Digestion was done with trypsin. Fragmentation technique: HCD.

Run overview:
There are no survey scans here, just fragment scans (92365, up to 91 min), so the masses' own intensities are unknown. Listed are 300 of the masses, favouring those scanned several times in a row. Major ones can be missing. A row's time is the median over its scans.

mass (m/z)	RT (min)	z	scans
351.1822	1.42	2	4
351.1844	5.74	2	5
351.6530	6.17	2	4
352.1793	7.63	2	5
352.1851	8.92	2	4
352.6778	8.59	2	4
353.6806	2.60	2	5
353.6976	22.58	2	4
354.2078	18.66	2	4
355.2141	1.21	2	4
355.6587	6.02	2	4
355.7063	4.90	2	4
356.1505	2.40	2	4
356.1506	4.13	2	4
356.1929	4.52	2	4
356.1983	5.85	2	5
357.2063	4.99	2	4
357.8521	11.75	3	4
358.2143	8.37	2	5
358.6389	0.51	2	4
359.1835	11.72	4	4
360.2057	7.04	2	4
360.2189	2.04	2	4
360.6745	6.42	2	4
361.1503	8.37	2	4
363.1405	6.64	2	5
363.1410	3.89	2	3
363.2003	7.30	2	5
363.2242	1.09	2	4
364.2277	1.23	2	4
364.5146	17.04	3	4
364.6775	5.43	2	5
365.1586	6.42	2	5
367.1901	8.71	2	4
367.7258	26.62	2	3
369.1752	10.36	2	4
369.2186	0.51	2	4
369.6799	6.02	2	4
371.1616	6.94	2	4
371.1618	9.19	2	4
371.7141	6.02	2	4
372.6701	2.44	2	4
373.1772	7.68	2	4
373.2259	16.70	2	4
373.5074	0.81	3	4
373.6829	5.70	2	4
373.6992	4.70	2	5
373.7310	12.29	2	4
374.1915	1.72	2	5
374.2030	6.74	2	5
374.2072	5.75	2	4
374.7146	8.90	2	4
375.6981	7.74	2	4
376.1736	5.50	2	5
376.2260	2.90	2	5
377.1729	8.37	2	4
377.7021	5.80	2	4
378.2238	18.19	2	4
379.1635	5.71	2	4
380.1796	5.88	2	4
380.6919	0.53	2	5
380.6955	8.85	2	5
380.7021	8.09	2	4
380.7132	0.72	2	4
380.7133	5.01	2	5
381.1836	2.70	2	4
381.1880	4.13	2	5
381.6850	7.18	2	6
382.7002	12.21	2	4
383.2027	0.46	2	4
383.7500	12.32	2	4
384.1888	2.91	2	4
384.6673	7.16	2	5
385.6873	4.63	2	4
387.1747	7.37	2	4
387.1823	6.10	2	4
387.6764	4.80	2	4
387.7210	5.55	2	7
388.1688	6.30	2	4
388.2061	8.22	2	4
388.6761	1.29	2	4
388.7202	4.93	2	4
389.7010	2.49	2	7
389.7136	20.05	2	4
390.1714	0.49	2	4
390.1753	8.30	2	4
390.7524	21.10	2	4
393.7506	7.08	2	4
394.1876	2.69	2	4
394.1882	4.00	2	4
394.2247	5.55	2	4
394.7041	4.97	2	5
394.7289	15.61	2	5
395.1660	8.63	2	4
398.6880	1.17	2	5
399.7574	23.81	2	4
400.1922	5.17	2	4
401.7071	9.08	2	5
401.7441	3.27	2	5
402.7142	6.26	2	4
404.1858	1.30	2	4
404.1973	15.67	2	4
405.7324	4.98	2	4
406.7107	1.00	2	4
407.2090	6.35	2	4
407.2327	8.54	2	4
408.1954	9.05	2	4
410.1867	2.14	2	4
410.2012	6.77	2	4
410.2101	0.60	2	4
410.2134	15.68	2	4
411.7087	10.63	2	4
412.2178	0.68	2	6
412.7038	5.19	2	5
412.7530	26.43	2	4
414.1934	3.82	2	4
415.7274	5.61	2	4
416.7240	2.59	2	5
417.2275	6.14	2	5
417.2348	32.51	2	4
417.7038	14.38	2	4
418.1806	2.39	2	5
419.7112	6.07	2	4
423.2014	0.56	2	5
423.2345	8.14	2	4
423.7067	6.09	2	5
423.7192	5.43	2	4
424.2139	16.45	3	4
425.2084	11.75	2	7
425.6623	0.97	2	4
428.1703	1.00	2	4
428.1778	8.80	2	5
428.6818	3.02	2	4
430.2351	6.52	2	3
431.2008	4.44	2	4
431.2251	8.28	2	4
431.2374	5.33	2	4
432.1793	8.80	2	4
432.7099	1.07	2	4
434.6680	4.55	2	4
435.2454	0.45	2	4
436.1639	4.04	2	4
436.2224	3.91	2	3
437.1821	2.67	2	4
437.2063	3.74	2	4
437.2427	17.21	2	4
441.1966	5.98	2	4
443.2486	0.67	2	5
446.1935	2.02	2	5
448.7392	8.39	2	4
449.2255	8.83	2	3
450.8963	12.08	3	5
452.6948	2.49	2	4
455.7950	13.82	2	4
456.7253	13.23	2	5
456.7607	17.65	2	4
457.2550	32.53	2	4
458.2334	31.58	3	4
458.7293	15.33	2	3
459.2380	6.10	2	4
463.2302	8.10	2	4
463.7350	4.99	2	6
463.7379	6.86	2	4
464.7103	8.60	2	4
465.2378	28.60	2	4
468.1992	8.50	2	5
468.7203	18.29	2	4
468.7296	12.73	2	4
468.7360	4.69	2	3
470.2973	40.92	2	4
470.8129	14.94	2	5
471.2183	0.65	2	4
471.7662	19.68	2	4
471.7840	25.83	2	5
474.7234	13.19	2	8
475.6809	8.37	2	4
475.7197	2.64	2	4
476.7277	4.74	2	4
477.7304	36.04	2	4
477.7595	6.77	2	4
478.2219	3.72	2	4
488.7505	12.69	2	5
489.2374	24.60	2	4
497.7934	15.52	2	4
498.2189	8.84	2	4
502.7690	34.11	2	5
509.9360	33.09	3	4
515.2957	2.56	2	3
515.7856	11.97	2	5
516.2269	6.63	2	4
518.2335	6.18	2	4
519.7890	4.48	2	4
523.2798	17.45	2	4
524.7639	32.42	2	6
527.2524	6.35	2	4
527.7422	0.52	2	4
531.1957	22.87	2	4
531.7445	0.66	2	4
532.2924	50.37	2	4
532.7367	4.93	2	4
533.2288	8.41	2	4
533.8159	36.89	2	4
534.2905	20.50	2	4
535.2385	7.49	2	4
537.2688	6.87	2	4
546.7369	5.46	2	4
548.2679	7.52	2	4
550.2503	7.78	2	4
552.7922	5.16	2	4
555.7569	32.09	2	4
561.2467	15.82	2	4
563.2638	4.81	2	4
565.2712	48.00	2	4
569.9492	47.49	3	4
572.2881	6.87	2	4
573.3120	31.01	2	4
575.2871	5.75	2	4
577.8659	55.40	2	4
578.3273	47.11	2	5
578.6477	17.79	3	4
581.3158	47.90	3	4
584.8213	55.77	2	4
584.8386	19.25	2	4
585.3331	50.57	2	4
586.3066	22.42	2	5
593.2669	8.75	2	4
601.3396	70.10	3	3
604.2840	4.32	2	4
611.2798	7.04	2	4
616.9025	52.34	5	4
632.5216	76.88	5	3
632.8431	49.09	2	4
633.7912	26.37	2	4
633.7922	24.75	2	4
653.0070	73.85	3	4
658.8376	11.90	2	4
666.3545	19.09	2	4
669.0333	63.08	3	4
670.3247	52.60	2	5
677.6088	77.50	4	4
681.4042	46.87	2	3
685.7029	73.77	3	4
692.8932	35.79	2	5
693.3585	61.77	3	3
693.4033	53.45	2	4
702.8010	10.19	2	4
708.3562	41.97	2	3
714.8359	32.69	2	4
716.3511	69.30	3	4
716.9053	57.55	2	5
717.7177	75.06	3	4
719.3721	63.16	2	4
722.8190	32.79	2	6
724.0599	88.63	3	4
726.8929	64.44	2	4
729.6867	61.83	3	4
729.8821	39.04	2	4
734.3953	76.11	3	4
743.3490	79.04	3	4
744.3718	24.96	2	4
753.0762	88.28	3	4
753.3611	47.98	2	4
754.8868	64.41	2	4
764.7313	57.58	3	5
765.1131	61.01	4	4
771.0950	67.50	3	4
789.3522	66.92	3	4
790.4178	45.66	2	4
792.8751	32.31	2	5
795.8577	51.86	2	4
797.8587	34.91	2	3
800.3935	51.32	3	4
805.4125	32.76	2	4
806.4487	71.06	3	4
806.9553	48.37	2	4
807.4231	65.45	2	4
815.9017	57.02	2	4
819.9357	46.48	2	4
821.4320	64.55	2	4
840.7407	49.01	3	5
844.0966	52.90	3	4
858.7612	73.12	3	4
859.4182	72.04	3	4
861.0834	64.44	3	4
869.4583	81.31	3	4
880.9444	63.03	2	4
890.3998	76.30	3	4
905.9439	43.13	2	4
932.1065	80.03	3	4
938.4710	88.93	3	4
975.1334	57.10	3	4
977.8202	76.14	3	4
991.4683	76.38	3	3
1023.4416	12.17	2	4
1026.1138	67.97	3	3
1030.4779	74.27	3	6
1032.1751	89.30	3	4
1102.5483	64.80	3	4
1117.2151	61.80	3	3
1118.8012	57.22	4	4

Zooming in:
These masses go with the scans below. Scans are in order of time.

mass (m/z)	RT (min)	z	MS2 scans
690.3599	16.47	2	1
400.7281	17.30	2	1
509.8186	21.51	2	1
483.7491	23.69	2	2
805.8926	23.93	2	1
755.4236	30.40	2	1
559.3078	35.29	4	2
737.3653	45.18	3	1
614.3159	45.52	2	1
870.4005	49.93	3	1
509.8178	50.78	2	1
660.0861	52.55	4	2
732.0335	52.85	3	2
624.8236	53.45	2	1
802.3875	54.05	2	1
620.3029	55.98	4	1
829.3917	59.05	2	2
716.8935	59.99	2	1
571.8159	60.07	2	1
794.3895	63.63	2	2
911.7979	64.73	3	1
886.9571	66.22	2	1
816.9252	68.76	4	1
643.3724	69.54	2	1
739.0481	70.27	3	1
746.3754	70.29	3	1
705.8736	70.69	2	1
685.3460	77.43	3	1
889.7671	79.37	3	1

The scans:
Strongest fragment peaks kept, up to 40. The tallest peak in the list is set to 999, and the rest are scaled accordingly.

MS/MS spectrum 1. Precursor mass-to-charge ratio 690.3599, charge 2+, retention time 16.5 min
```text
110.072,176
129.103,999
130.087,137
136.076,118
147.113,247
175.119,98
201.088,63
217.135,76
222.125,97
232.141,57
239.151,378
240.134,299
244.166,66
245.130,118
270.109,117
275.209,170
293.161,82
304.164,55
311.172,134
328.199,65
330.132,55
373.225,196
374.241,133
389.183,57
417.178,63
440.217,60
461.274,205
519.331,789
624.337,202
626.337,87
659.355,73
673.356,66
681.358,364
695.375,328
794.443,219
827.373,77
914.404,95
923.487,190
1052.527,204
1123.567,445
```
Call: QKAEEVAYSGGLK (moderate, 75%)
Fragment ions:
y1-H2O	129.10
y11	1123.57
b2-H2O	239.15
p-H2O^2	681.36
y7	695.38
b2-NH3	240.13
y1	147.11
y8	794.44
y5	461.27
y10	1052.53
y6	624.34
y9	923.49
y1-NH3	130.09
b3-NH3	311.17
y4	374.24
Imm-Y	136.08
y12^2	626.34
b3	328.20
int(AE)	201.09
b4-NH3	440.22
int(AEE)	330.13

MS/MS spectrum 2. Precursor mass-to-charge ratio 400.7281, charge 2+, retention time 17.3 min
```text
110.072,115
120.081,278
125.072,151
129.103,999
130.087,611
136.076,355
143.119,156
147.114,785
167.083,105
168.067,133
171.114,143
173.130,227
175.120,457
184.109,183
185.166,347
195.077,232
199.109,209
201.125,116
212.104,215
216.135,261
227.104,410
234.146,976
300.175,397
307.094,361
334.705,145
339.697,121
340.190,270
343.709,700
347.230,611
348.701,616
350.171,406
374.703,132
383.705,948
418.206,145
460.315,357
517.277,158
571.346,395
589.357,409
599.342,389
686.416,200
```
Call: NPEILSK (very strong, 99%)
Fragment ions:
y1-H2O	129.10
y2	234.15
y1	147.11
y6^2	343.71
y1-NH3	130.09
y3	347.23
int(PE)	227.10
y5	589.36
y5-H2O	571.35
y4	460.32
int(PEI)	340.19
y2-H2O	216.14
b2-NH3	195.08
int(LS-CO)	173.13
b2	212.10
int(PE-CO)	199.11
y6	686.42
a2	184.11
y6-H2O^2	334.71
int(LS)	201.13

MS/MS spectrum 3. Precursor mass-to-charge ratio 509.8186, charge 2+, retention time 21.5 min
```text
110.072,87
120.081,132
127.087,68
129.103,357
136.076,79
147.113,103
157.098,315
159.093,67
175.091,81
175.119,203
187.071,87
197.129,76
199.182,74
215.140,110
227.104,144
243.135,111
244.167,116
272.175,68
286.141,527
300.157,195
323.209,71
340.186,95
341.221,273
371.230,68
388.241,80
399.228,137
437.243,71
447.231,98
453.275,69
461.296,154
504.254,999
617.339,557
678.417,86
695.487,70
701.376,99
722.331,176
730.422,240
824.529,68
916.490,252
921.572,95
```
Call: PPELIKPPK (very strong, 99%)
Fragment ions:
y1-H2O	129.10
y3	341.22
y8^2	461.30
y2	244.17
y1	147.11
y8	921.57
b6	678.42
b7^2	388.24
b4	437.24
y3-H2O	323.21
y6	695.49
y7	824.53

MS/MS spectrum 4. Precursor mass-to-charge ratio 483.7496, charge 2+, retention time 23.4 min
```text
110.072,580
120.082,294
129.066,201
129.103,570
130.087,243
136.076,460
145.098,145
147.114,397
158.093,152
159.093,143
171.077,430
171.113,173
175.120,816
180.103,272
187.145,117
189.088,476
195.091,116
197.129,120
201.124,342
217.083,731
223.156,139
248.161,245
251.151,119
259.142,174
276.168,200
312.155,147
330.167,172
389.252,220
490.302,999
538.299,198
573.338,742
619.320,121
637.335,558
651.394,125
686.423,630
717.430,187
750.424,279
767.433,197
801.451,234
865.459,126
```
Call: TDLM(+15.99)TITR (very strong, 99%)
Fragment ions:
y4	490.30
y1	175.12
y5-CH4SO	573.34
b2	217.08
y6-CH4SO	686.42
y5	637.34
a2	189.09
y6	750.42
y7-CH4SO	801.45
y3	389.25
y2	276.17
y2-NH3	259.14
b3	330.17
y1-NH3	158.09
b3-H2O	312.16
y5-H2O	619.32

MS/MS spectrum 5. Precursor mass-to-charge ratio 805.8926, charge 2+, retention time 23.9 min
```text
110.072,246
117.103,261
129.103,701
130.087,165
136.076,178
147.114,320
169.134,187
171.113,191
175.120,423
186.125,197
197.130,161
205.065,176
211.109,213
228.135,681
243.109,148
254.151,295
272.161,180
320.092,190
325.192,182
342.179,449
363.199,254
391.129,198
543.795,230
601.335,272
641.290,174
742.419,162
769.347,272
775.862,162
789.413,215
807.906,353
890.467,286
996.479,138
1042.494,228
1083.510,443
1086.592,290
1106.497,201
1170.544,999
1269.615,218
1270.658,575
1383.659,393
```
Call: VQNVSSNIQYDSTR (very strong, 99%)
Fragment ions:
y10	1170.54
b2	228.14
b3	342.18
y9	1083.51
y1	175.12
y12	1383.66
y6	769.35
y3	363.20
y11	1269.62
b2-NH3	211.11
Imm-Y	136.08
y5	641.29
int(QN)	243.11
y8	996.48

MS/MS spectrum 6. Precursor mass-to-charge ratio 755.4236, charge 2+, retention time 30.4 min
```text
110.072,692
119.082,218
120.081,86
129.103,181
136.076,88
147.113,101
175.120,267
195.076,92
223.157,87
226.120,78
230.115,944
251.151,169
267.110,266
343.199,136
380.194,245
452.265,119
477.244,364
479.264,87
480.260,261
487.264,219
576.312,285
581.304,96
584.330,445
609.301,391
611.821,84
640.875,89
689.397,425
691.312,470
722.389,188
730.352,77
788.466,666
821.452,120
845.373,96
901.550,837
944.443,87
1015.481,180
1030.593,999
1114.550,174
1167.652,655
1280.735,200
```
Call: TQIHEIVLVGGSTR (very strong, 99%)
Fragment ions:
y10	1030.59
b2	230.12
y9	901.55
Imm-H	110.07
y8	788.47
y11	1167.65
y11^2	584.33
y7	689.40
b5	609.30
y5	477.24
y6	576.31
y1	175.12
int(HE)	267.11
b4	480.26
int(IHE)	380.19
y12	1280.74
b6	722.39
int(IH)	251.15
b3	343.20
b7	821.45
a4	452.27
a5	581.30
y12^2	640.88
int(IH-CO)	223.16
int(HEIV)	479.26

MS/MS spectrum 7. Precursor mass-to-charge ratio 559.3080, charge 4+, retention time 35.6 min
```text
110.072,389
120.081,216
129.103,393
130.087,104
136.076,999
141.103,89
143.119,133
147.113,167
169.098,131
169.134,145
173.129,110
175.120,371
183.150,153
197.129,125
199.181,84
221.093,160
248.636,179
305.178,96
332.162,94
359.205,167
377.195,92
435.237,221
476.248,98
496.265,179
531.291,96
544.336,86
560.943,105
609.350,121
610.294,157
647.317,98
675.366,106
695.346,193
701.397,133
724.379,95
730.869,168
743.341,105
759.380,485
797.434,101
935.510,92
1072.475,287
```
Call: IPPAYVKTFQGPPHGIQVER (strong, 90%)
Fragment ions:
Imm-Y	136.08
Imm-H	110.07
y1	175.12
Imm-F	120.08
a2	183.15
y6	701.40
y18^3	675.37
y14^2	797.43
y4	531.29
y13-H2O^2	724.38
int(PAY)	332.16
y8	935.51

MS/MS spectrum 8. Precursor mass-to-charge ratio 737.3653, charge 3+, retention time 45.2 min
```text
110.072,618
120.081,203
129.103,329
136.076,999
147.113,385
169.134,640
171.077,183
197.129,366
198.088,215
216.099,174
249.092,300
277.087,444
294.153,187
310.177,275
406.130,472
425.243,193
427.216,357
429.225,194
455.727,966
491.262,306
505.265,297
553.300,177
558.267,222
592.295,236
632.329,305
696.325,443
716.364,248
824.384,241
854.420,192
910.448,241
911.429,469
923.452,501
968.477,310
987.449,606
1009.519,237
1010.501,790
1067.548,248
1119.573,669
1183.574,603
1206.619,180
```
Call: QSLLEYHGVPVYQSM(+15.99)DSLK (strong, 90%)
Fragment ions:
Imm-Y	136.08
b8-H2O^2	455.73
b9-NH3	1010.50
y10-CH4SO	1119.57
int(VP-CO)	169.13
Imm-H	110.07
y8	987.45
y10	1183.57
y8-CH4SO	923.45
b8-NH3	911.43
y6	696.33
y1	147.11
int(VP)	197.13
b7-H2O^2	427.22
y1-H2O	129.10
y6-CH4SO	632.33
b9-H2O^2	505.27
b6-H2O	716.36
y7	824.38
b8-H2O	910.45
b9-H2O	1009.52
y10^2	592.30
b2-H2O	198.09
b4-NH3	425.24
b11-NH3	1206.62
b5-H2O	553.30
b2	216.10

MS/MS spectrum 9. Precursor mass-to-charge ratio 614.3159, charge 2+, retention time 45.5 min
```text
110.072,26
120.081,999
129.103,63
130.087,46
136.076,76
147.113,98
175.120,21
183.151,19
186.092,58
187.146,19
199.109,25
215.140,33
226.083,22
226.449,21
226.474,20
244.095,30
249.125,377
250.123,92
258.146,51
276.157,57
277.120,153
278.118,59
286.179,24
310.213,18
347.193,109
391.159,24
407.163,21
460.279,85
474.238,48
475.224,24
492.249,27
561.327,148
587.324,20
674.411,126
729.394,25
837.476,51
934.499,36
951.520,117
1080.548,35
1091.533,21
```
Call: FENYLTLAEK (very strong, 99%)
Fragment ions:
Imm-F	120.08
a2	249.13
b2	277.12
y5	561.33
y6	674.41
y8	951.52
y3	347.19
y1	147.11
y4	460.28
Imm-Y	136.08
y1-H2O	129.10
y2	276.16
y7	837.48
y2-H2O	258.15
y1-NH3	130.09
y8-NH3	934.50
int(LT)	215.14
int(EN)	244.10
int(NYLT)	492.25
b3	391.16
int(TLA)	286.18
int(EN-H2O)	226.08
int(LT-CO)	187.15

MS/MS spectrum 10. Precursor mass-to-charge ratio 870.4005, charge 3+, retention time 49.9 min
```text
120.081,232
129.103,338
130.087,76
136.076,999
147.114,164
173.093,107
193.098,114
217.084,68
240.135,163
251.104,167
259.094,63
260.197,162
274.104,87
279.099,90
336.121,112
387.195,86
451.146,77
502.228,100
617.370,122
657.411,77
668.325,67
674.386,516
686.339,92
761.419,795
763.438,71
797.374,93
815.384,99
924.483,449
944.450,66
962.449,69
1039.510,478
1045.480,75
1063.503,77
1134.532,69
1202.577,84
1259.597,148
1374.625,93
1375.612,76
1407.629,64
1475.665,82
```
Call: EKEGLEEFTATDGYDYSGGSNVLK (very strong, 99%)
Fragment ions:
Imm-Y	136.08
y8	761.42
y7	674.39
y10	1039.51
y9	924.48
y1-H2O	129.10
Imm-F	120.08
int(YS)	251.10
y1	147.11
b2-H2O	240.14
y2	260.20
y12	1259.60
y6	617.37
int(DGY)	336.12
int(TA)	173.09
b7	815.38
y13	1374.63
b7-H2O	797.37
b6	686.34
int(YD)	279.10
int(TDG)	274.10
b3	387.20
y11	1202.58
y14	1475.67
int(DGYD)	451.15
b9	1063.50
y1-NH3	130.09
b9-H2O	1045.48
b8	962.45
b10	1134.53
int(TD)	217.08
b6-H2O	668.33
b8-H2O	944.45
b13	1407.63
int(EE)	259.09

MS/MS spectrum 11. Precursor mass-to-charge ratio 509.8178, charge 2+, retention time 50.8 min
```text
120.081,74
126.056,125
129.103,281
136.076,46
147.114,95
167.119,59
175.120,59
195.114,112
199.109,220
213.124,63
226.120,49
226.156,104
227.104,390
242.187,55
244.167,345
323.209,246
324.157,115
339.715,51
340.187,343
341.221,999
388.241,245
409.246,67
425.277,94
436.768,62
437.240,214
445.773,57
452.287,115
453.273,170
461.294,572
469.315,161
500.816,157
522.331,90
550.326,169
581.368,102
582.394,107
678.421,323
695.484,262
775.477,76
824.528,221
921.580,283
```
The same precursor as scan 3, but 29 min later. Shared peaks include scan 3's b7^2, y1, y2, y3, y6, y7, y8 and y8^2.
Call: PPELIKPPK (very strong, 99%)
Fragment ions:
y3	341.22
y8^2	461.29
int(PE)	227.10
y2	244.17
int(PEL)	340.19
b6	678.42
y8	921.58
y1-H2O	129.10
y6	695.48
y3-H2O	323.21
b7^2	388.24
y7	824.53
int(PE-CO)	199.11
b4	437.24
int(PELI)	453.27
b5	550.33
y4	469.32
p-H2O^2	500.82
y4-NH3	452.29
b3	324.16
b2	195.11
y5	582.39
y2-H2O	226.16
int(PELIK)	581.37
y1	147.11
a5	522.33
b7	775.48
a4	409.25
b8^2	436.77
a2	167.12
int(IK)	242.19
b6^2	339.72

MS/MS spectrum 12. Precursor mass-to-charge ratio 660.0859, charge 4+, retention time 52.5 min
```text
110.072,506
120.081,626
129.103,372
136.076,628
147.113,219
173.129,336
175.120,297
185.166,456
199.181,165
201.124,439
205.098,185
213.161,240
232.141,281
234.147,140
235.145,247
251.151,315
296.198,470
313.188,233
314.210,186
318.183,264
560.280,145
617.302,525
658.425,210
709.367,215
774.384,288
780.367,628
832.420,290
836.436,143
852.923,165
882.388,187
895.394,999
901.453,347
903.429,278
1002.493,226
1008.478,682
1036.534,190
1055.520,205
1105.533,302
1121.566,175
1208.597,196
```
Call: HILHAYTPGTEPFEIWEGLDRR (weak, 60%)
Fragment ions:
Imm-Y	136.08
Imm-F	120.08
Imm-H	110.07
y15^2	901.45
b2	251.15
y1	175.12
b17-H2O^2	1002.49
y11^2	709.37
y14^2	852.92

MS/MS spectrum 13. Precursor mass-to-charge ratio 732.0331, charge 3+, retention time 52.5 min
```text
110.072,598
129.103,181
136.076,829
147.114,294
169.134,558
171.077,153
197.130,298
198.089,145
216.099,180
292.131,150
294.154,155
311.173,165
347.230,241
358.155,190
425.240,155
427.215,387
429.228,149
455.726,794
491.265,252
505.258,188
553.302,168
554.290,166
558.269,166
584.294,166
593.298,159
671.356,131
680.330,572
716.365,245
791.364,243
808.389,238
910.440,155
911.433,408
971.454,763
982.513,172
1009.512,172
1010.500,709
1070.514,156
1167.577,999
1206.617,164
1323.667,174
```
Compared with scan 8, the neutral mass is about 16.00 Da lighter. Shared peaks include scan 8's b2 and y1. Shifted by that mass, divided by the ion's charge: scan 8's y6 to 680.33, y7 to 808.39, y8 to 971.45, y10 to 1167.58, y10^2 to 584.29.
Call: QSLLEYHGVPVYQSMDSLK (very strong, 99%)
Fragment ions:
y10	1167.58
Imm-Y	136.08
b8-H2O^2	455.73
y8	971.45
b9-NH3	1010.50
Imm-H	110.07
y6	680.33
int(VP-CO)	169.13
b8-NH3	911.43
b7-H2O^2	427.22
int(VP)	197.13
y1	147.11
b6-H2O	716.37
y7-NH3	791.36
y3	347.23
y7	808.39
int(YHG)	358.16
b9-H2O^2	505.26
y1-H2O	129.10
b2	216.10
y12	1323.67
b9-H2O	1009.51
b5-H2O	553.30
b5-NH3	554.29
y10^2	584.29
b3-H2O	311.17
b11-NH3	1206.62
y5	593.30
y9	1070.51
b8-H2O	910.44
b4-NH3	425.24
int(YQ)	292.13
b2-H2O	198.09

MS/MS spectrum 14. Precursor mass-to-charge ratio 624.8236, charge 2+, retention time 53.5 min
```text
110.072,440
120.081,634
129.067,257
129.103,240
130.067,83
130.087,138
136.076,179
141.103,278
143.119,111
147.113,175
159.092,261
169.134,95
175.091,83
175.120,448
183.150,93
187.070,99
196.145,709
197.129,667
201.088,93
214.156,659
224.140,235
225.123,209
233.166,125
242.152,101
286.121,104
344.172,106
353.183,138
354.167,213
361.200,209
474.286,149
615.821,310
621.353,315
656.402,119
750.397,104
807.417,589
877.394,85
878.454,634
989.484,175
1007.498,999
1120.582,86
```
Call: QIEAGEFLWR (very strong, 99%)
Fragment ions:
y8	1007.50
a2	214.16
y7	878.45
Imm-F	120.08
y6	807.42
y1	175.12
y4	621.35
p-H2O^2	615.82
Imm-W	159.09
int(AG)	129.07
b2-H2O	224.14
b3-NH3	354.17
b2-NH3	225.12
y2	361.20
y8-H2O	989.48
y3	474.29
b3-H2O	353.18
y2-NH3	344.17
y5	750.40
b2	242.15
int(GE)	187.07
int(EA)	201.09
y9	1120.58

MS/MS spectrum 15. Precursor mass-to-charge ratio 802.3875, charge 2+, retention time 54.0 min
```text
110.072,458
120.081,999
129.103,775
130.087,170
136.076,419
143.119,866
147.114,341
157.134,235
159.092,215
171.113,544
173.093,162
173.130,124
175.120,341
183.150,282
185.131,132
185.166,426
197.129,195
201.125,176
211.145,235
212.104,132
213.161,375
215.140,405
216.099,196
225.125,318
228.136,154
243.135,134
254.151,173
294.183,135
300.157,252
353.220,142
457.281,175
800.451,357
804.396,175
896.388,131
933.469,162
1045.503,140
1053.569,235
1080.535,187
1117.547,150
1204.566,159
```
Call: AVETSANELM(+15.99)TFFK (strong, 90%)
Fragment ions:
Imm-F	120.08
a2	143.12
y1-H2O	129.10
b2	171.11
y1	147.11
b3	300.16
y1-NH3	130.09
y8	1045.50
y2	294.18

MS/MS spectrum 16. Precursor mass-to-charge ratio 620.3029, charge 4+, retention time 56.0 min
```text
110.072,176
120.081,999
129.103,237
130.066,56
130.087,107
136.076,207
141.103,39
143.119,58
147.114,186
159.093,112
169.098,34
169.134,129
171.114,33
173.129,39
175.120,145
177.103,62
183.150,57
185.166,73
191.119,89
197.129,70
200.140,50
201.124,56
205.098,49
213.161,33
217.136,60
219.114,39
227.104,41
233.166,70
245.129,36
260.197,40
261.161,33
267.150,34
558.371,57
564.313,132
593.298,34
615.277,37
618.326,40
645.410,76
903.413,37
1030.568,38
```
Call: FGFDEAFNYKEEQDLSAALKR (weak, 60%)
Fragment ions:
Imm-F	120.08
Imm-Y	136.08
y1	175.12
int(AF-CO)	191.12
y6	645.41
a2	177.10
y5	558.37
int(LS)	201.12
y3-NH3^2	200.14
b2	205.10
int(LS-CO)	173.13
int(AF)	219.11

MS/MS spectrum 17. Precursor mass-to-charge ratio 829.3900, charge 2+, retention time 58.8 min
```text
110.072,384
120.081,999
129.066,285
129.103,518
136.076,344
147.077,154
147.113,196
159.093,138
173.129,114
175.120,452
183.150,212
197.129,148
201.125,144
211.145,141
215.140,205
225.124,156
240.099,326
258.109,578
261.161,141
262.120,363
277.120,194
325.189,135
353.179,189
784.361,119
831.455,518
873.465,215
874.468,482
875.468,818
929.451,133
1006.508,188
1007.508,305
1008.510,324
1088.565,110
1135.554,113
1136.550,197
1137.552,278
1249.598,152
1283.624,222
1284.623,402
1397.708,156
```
Call: FNFPEN(+0.98)GVELYAEK (very weak, 30%)
Fragment ions:
Imm-F	120.08
y1-H2O	129.10
b2	262.12
Imm-Y	136.08
y1	147.11
y11	1249.60

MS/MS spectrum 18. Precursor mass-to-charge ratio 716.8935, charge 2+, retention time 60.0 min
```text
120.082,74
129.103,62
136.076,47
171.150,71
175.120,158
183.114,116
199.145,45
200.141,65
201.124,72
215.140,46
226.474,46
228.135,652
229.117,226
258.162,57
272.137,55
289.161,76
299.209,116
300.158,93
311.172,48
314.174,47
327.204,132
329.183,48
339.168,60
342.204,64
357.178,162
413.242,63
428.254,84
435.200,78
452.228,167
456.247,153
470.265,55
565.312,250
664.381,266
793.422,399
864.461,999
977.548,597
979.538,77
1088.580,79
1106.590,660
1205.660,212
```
Call: AGVVEIAEVIYNR (very strong, 99%)
Fragment ions:
y7	864.46
y9	1106.59
b3	228.14
y8	977.55
y6	793.42
y5	664.38
y4	565.31
y10	1205.66
y3	452.23
y1	175.12
b5	456.25
b4	327.20
a4	299.21
int(AEV)	300.16
a5	428.25
y9-H2O	1088.58
y3-NH3	435.20
y2	289.16
int(VV-CO)	171.15
a3	200.14
int(VEI)	342.20
int(VEIA)	413.24
y2-NH3	272.14
int(EIA)	314.17
Imm-Y	136.08
int(VV)	199.15

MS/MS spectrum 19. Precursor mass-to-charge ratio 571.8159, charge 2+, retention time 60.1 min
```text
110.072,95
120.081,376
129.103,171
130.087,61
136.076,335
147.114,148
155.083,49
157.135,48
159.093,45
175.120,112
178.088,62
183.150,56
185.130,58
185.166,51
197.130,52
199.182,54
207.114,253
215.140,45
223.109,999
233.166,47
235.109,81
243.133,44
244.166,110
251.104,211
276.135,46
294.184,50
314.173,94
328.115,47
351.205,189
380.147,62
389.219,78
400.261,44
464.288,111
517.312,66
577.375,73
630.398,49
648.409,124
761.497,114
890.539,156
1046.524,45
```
Call: SFLFQLYPK (strong, 90%)
Fragment ions:
Imm-F	120.08
Imm-Y	136.08
a2	207.11
y1-H2O	129.10
y1	147.11
y2	244.17
b2	235.11
y3-H2O	389.22
y1-NH3	130.09

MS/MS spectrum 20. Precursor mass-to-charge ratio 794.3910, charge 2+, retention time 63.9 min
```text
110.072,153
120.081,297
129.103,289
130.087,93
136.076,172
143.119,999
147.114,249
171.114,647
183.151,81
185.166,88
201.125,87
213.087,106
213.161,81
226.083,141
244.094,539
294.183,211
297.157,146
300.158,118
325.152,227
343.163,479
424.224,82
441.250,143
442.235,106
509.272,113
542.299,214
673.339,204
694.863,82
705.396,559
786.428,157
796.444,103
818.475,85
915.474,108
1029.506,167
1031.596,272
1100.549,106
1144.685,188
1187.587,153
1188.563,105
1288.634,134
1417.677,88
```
Compared with scan 15, the neutral mass is about 15.99 Da lighter. Shared peaks include scan 15's b2, b3, y1 and y2. Shifted by that mass: scan 15's y8 to 1029.51.
Call: AVETSANELMTFFK (very strong, 99%)
Fragment ions:
a2	143.12
b2	171.11
Imm-F	120.08
y1-H2O	129.10
y1	147.11
y4	542.30
y2	294.18
y5	673.34
y8	1029.51
y6	786.43
y10	1187.59
y3	441.25
y11	1288.63
b3	300.16
y7	915.47
y9	1100.55
y1-NH3	130.09
y12	1417.68
y3-NH3	424.22
Likely also present: ENVVLGGVIPVGTGFK, charge 2, m/z 793.45; its peaks: b2 244.09, b3 343.16, b4 442.24, y5 509.27, y7 705.40, y11 1031.60, y12 1144.69

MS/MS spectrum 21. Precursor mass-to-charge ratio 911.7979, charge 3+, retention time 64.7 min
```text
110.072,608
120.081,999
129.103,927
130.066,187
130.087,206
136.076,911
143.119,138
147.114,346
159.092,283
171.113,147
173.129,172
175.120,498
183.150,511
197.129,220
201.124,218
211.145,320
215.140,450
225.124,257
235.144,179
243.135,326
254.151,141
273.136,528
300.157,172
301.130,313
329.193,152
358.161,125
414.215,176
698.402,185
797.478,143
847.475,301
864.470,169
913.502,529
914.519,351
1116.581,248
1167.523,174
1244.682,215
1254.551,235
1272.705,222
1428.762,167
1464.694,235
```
Call: NWITINEPHTVAIQGFDVGLQAPGR (moderate, 65%)
Fragment ions:
Imm-F	120.08
Imm-H	110.07
a2	273.14
y1	175.12
b2	301.13
Imm-W	159.09
y11	1116.58
y7	698.40
b3	414.22
y14	1428.76
y3	329.19

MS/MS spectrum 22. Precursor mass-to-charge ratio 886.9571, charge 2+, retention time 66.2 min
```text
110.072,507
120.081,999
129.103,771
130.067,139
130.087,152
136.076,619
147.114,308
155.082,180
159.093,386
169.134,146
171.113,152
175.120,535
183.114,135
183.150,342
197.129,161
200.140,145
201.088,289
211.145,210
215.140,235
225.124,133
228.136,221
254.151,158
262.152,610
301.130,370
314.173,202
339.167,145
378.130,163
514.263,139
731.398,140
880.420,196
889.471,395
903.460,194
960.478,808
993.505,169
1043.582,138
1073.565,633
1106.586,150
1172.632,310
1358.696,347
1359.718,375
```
Call: WGGLGEVLGGNELIDSR with an M+1 precursor (strong, 90%)
Fragment ions:
y9	960.48
y10	1073.57
y2	262.15
y1	175.12
Imm-W	159.09
b3	301.13
y13	1358.70
y11	1172.63
int(GGL)	228.14
y8	903.46

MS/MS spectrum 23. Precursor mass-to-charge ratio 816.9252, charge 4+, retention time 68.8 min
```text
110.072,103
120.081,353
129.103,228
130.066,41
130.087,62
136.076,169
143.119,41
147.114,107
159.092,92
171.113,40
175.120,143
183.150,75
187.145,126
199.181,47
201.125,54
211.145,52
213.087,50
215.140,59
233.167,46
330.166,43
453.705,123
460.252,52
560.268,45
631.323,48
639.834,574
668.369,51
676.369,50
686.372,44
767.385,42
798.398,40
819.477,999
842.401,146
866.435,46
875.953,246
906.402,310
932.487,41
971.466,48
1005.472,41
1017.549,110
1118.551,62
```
Call: KESTGGPWQFIGLLPLFDPPRHDSAETIR (strong, 90%)
Fragment ions:
y11^2	639.83
Imm-F	120.08
y15^2	875.95
y1	175.12
y18^2	1017.55
Imm-H	110.07
Imm-W	159.09
y6	676.37
y11-NH3^2	631.32
b9	971.47
b6	560.27
y16^2	932.49

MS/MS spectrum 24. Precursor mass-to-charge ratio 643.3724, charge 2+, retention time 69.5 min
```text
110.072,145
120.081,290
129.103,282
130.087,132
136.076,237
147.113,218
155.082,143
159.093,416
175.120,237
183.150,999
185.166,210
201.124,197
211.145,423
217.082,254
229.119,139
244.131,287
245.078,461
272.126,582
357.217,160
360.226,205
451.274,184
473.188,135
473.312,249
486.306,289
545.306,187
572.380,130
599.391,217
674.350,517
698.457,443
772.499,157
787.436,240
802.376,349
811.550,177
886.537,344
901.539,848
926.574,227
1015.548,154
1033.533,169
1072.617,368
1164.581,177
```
Call: N(+0.98)GVLPGVLSLSTK (weak, 45%)
Fragment ions:
y9	901.54
b3	272.13
a3	244.13
y1-H2O	129.10
y1	147.11
y9^2	451.27
y1-NH3	130.09

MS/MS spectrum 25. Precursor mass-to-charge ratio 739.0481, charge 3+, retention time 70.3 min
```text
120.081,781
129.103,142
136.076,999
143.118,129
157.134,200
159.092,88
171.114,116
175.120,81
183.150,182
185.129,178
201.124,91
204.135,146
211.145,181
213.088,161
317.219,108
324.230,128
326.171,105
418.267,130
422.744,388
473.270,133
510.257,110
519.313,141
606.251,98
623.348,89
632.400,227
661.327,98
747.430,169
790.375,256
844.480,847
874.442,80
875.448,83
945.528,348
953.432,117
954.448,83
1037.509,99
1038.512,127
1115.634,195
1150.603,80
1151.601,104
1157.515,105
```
Call: LAYGGAQEYFGITPDLTTLGK (very strong, 99%)
Fragment ions:
Imm-Y	136.08
y8	844.48
Imm-F	120.08
y8^2	422.74
y9	945.53
b8	790.38
y6	632.40
a2	157.13
y11	1115.63
b2	185.13
y7	747.43
int(PD)	213.09
y2	204.14
y1-H2O	129.10
y5	519.31
y9^2	473.27
y4	418.27
int(GI-CO)	143.12
b9	953.43
int(GI)	171.11
y3	317.22
int(PDL)	326.17
b7	661.33
y4-NH3^2	201.12
y12-NH3^2	623.35

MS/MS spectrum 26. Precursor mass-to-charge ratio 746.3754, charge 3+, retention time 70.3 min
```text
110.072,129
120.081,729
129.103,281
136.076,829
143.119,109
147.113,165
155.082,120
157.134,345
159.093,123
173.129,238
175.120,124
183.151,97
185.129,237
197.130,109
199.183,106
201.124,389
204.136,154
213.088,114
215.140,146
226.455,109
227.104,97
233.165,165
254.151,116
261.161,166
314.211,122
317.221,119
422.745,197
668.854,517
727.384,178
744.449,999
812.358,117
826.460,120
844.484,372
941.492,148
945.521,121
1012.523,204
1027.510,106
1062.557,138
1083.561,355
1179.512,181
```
Call: LAYGGAQEYFGITPDLTTLGK with a sodium ion in place of a proton (+21.982 Da); the site is not settled (weak, 40%)
Fragment ions:
Imm-Y	136.08
Imm-F	120.08
y4-NH3^2	201.12
y8	844.48
a2	157.13
y1-H2O	129.10
b2	185.13
y8^2	422.75
b11	1179.51
y1	147.11
y2	204.14
int(IT)	215.14
y9	945.52
y8-H2O	826.46
y3	317.22
b8	812.36
int(PD)	213.09
int(IT-H2O)	197.13

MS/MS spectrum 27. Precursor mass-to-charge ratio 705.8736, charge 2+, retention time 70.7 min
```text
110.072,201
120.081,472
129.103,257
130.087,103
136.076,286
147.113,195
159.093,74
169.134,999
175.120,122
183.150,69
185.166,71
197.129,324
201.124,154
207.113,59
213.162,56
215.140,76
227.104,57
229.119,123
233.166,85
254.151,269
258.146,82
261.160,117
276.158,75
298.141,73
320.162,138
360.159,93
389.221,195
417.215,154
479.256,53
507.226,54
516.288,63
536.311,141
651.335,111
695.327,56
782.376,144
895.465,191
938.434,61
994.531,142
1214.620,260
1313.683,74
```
Call: PVGYVIMDFLEK (very strong, 99%)
Fragment ions:
a2	169.13
Imm-F	120.08
b2	197.13
Imm-Y	136.08
b3	254.15
y10	1214.62
y1-H2O	129.10
a4	389.22
y1	147.11
y7	895.47
b4	417.22
y6	782.38
y8	994.53
y4	536.31
int(VGY)	320.16
int(FL)	261.16
y5	651.34
y1-NH3	130.09
int(IMD)	360.16
int(FL-CO)	233.17
y2-H2O	258.15
y2	276.16
y11	1313.68
int(VI-CO)	185.17
b5	516.29
int(VI)	213.16
int(IMDF)	507.23

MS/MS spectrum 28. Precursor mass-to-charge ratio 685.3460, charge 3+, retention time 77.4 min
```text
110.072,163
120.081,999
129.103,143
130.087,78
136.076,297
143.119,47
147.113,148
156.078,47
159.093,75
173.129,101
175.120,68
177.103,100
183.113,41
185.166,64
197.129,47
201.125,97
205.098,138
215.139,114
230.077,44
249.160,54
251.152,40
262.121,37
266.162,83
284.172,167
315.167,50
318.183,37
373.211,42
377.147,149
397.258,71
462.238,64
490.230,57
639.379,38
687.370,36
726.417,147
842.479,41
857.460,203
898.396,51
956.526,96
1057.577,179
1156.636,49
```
Call: FGGDIYSSAVTVMSEIIHK (very strong, 99%)
Fragment ions:
Imm-F	120.08
Imm-Y	136.08
y7	857.46
y9	1057.58
y2	284.17
Imm-H	110.07
b4	377.15
y1	147.11
y6	726.42
y1-H2O	129.10
b2	205.10
int(VT-CO)	173.13
a2	177.10
int(VT)	201.13
y8	956.53
y2-H2O	266.16
y1-NH3	130.09
y3	397.26
a5	462.24
b5	490.23
b9	898.40
y10	1156.64
int(GGD)	230.08
int(VT-H2O)	183.11
int(IH)	251.15
y5	639.38
b3	262.12

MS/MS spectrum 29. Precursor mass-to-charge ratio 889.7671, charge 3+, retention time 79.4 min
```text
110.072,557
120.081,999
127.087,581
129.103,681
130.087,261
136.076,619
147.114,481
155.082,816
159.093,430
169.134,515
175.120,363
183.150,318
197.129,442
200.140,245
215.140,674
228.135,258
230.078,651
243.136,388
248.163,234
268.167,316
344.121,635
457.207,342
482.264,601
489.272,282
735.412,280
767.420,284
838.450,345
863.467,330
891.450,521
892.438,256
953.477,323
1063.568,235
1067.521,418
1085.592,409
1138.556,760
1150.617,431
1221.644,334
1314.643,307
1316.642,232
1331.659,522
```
Call: DNNILEEFSAANQASTVQFVENVK (strong, 90%)
Fragment ions:
Imm-F	120.08
y1-H2O	129.10
b2	230.08
b3	344.12
y1	147.11
y10	1150.62
b4	457.21
y11	1221.64
y7	863.47
y4	489.27
y6	735.41
y1-NH3	130.09

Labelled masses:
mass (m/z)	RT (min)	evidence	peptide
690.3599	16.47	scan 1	QKAEEVAYSGGLK (uncertain)
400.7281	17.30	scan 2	NPEILSK
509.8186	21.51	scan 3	PPELIKPPK
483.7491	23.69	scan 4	TDLM(+15.99)TITR
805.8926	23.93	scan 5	VQNVSSNIQYDSTR
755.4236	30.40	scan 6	TQIHEIVLVGGSTR
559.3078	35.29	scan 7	IPPAYVKTFQGPPHGIQVER
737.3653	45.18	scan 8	QSLLEYHGVPVYQSM(+15.99)DSLK
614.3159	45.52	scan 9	FENYLTLAEK
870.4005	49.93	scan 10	EKEGLEEFTATDGYDYSGGSNVLK
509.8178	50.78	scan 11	PPELIKPPK
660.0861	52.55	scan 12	HILHAYTPGTEPFEIWEGLDRR (uncertain)
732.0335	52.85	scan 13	QSLLEYHGVPVYQSMDSLK
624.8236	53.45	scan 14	QIEAGEFLWR
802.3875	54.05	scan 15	AVETSANELM(+15.99)TFFK
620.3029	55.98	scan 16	FGFDEAFNYKEEQDLSAALKR (uncertain)
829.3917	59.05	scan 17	FNFPEN(+0.98)GVELYAEK (only a guess)
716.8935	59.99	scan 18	AGVVEIAEVIYNR
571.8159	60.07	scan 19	SFLFQLYPK
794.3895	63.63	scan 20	AVETSANELMTFFK
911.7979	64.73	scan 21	NWITINEPHTVAIQGFDVGLQAPGR (uncertain)
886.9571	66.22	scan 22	WGGLGEVLGGNELIDSR with an M+1 precursor
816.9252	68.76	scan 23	KESTGGPWQFIGLLPLFDPPRHDSAETIR
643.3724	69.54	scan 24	N(+0.98)GVLPGVLSLSTK (only a guess)
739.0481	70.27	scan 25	LAYGGAQEYFGITPDLTTLGK
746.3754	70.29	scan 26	LAYGGAQEYFGITPDLTTLGK with a sodium ion in place of a proton (+21.982 Da); the site is not settled (only a guess)
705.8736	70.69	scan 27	PVGYVIMDFLEK
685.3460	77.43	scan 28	FGGDIYSSAVTVMSEIIHK
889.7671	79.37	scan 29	DNNILEEFSAANQASTVQFVENVK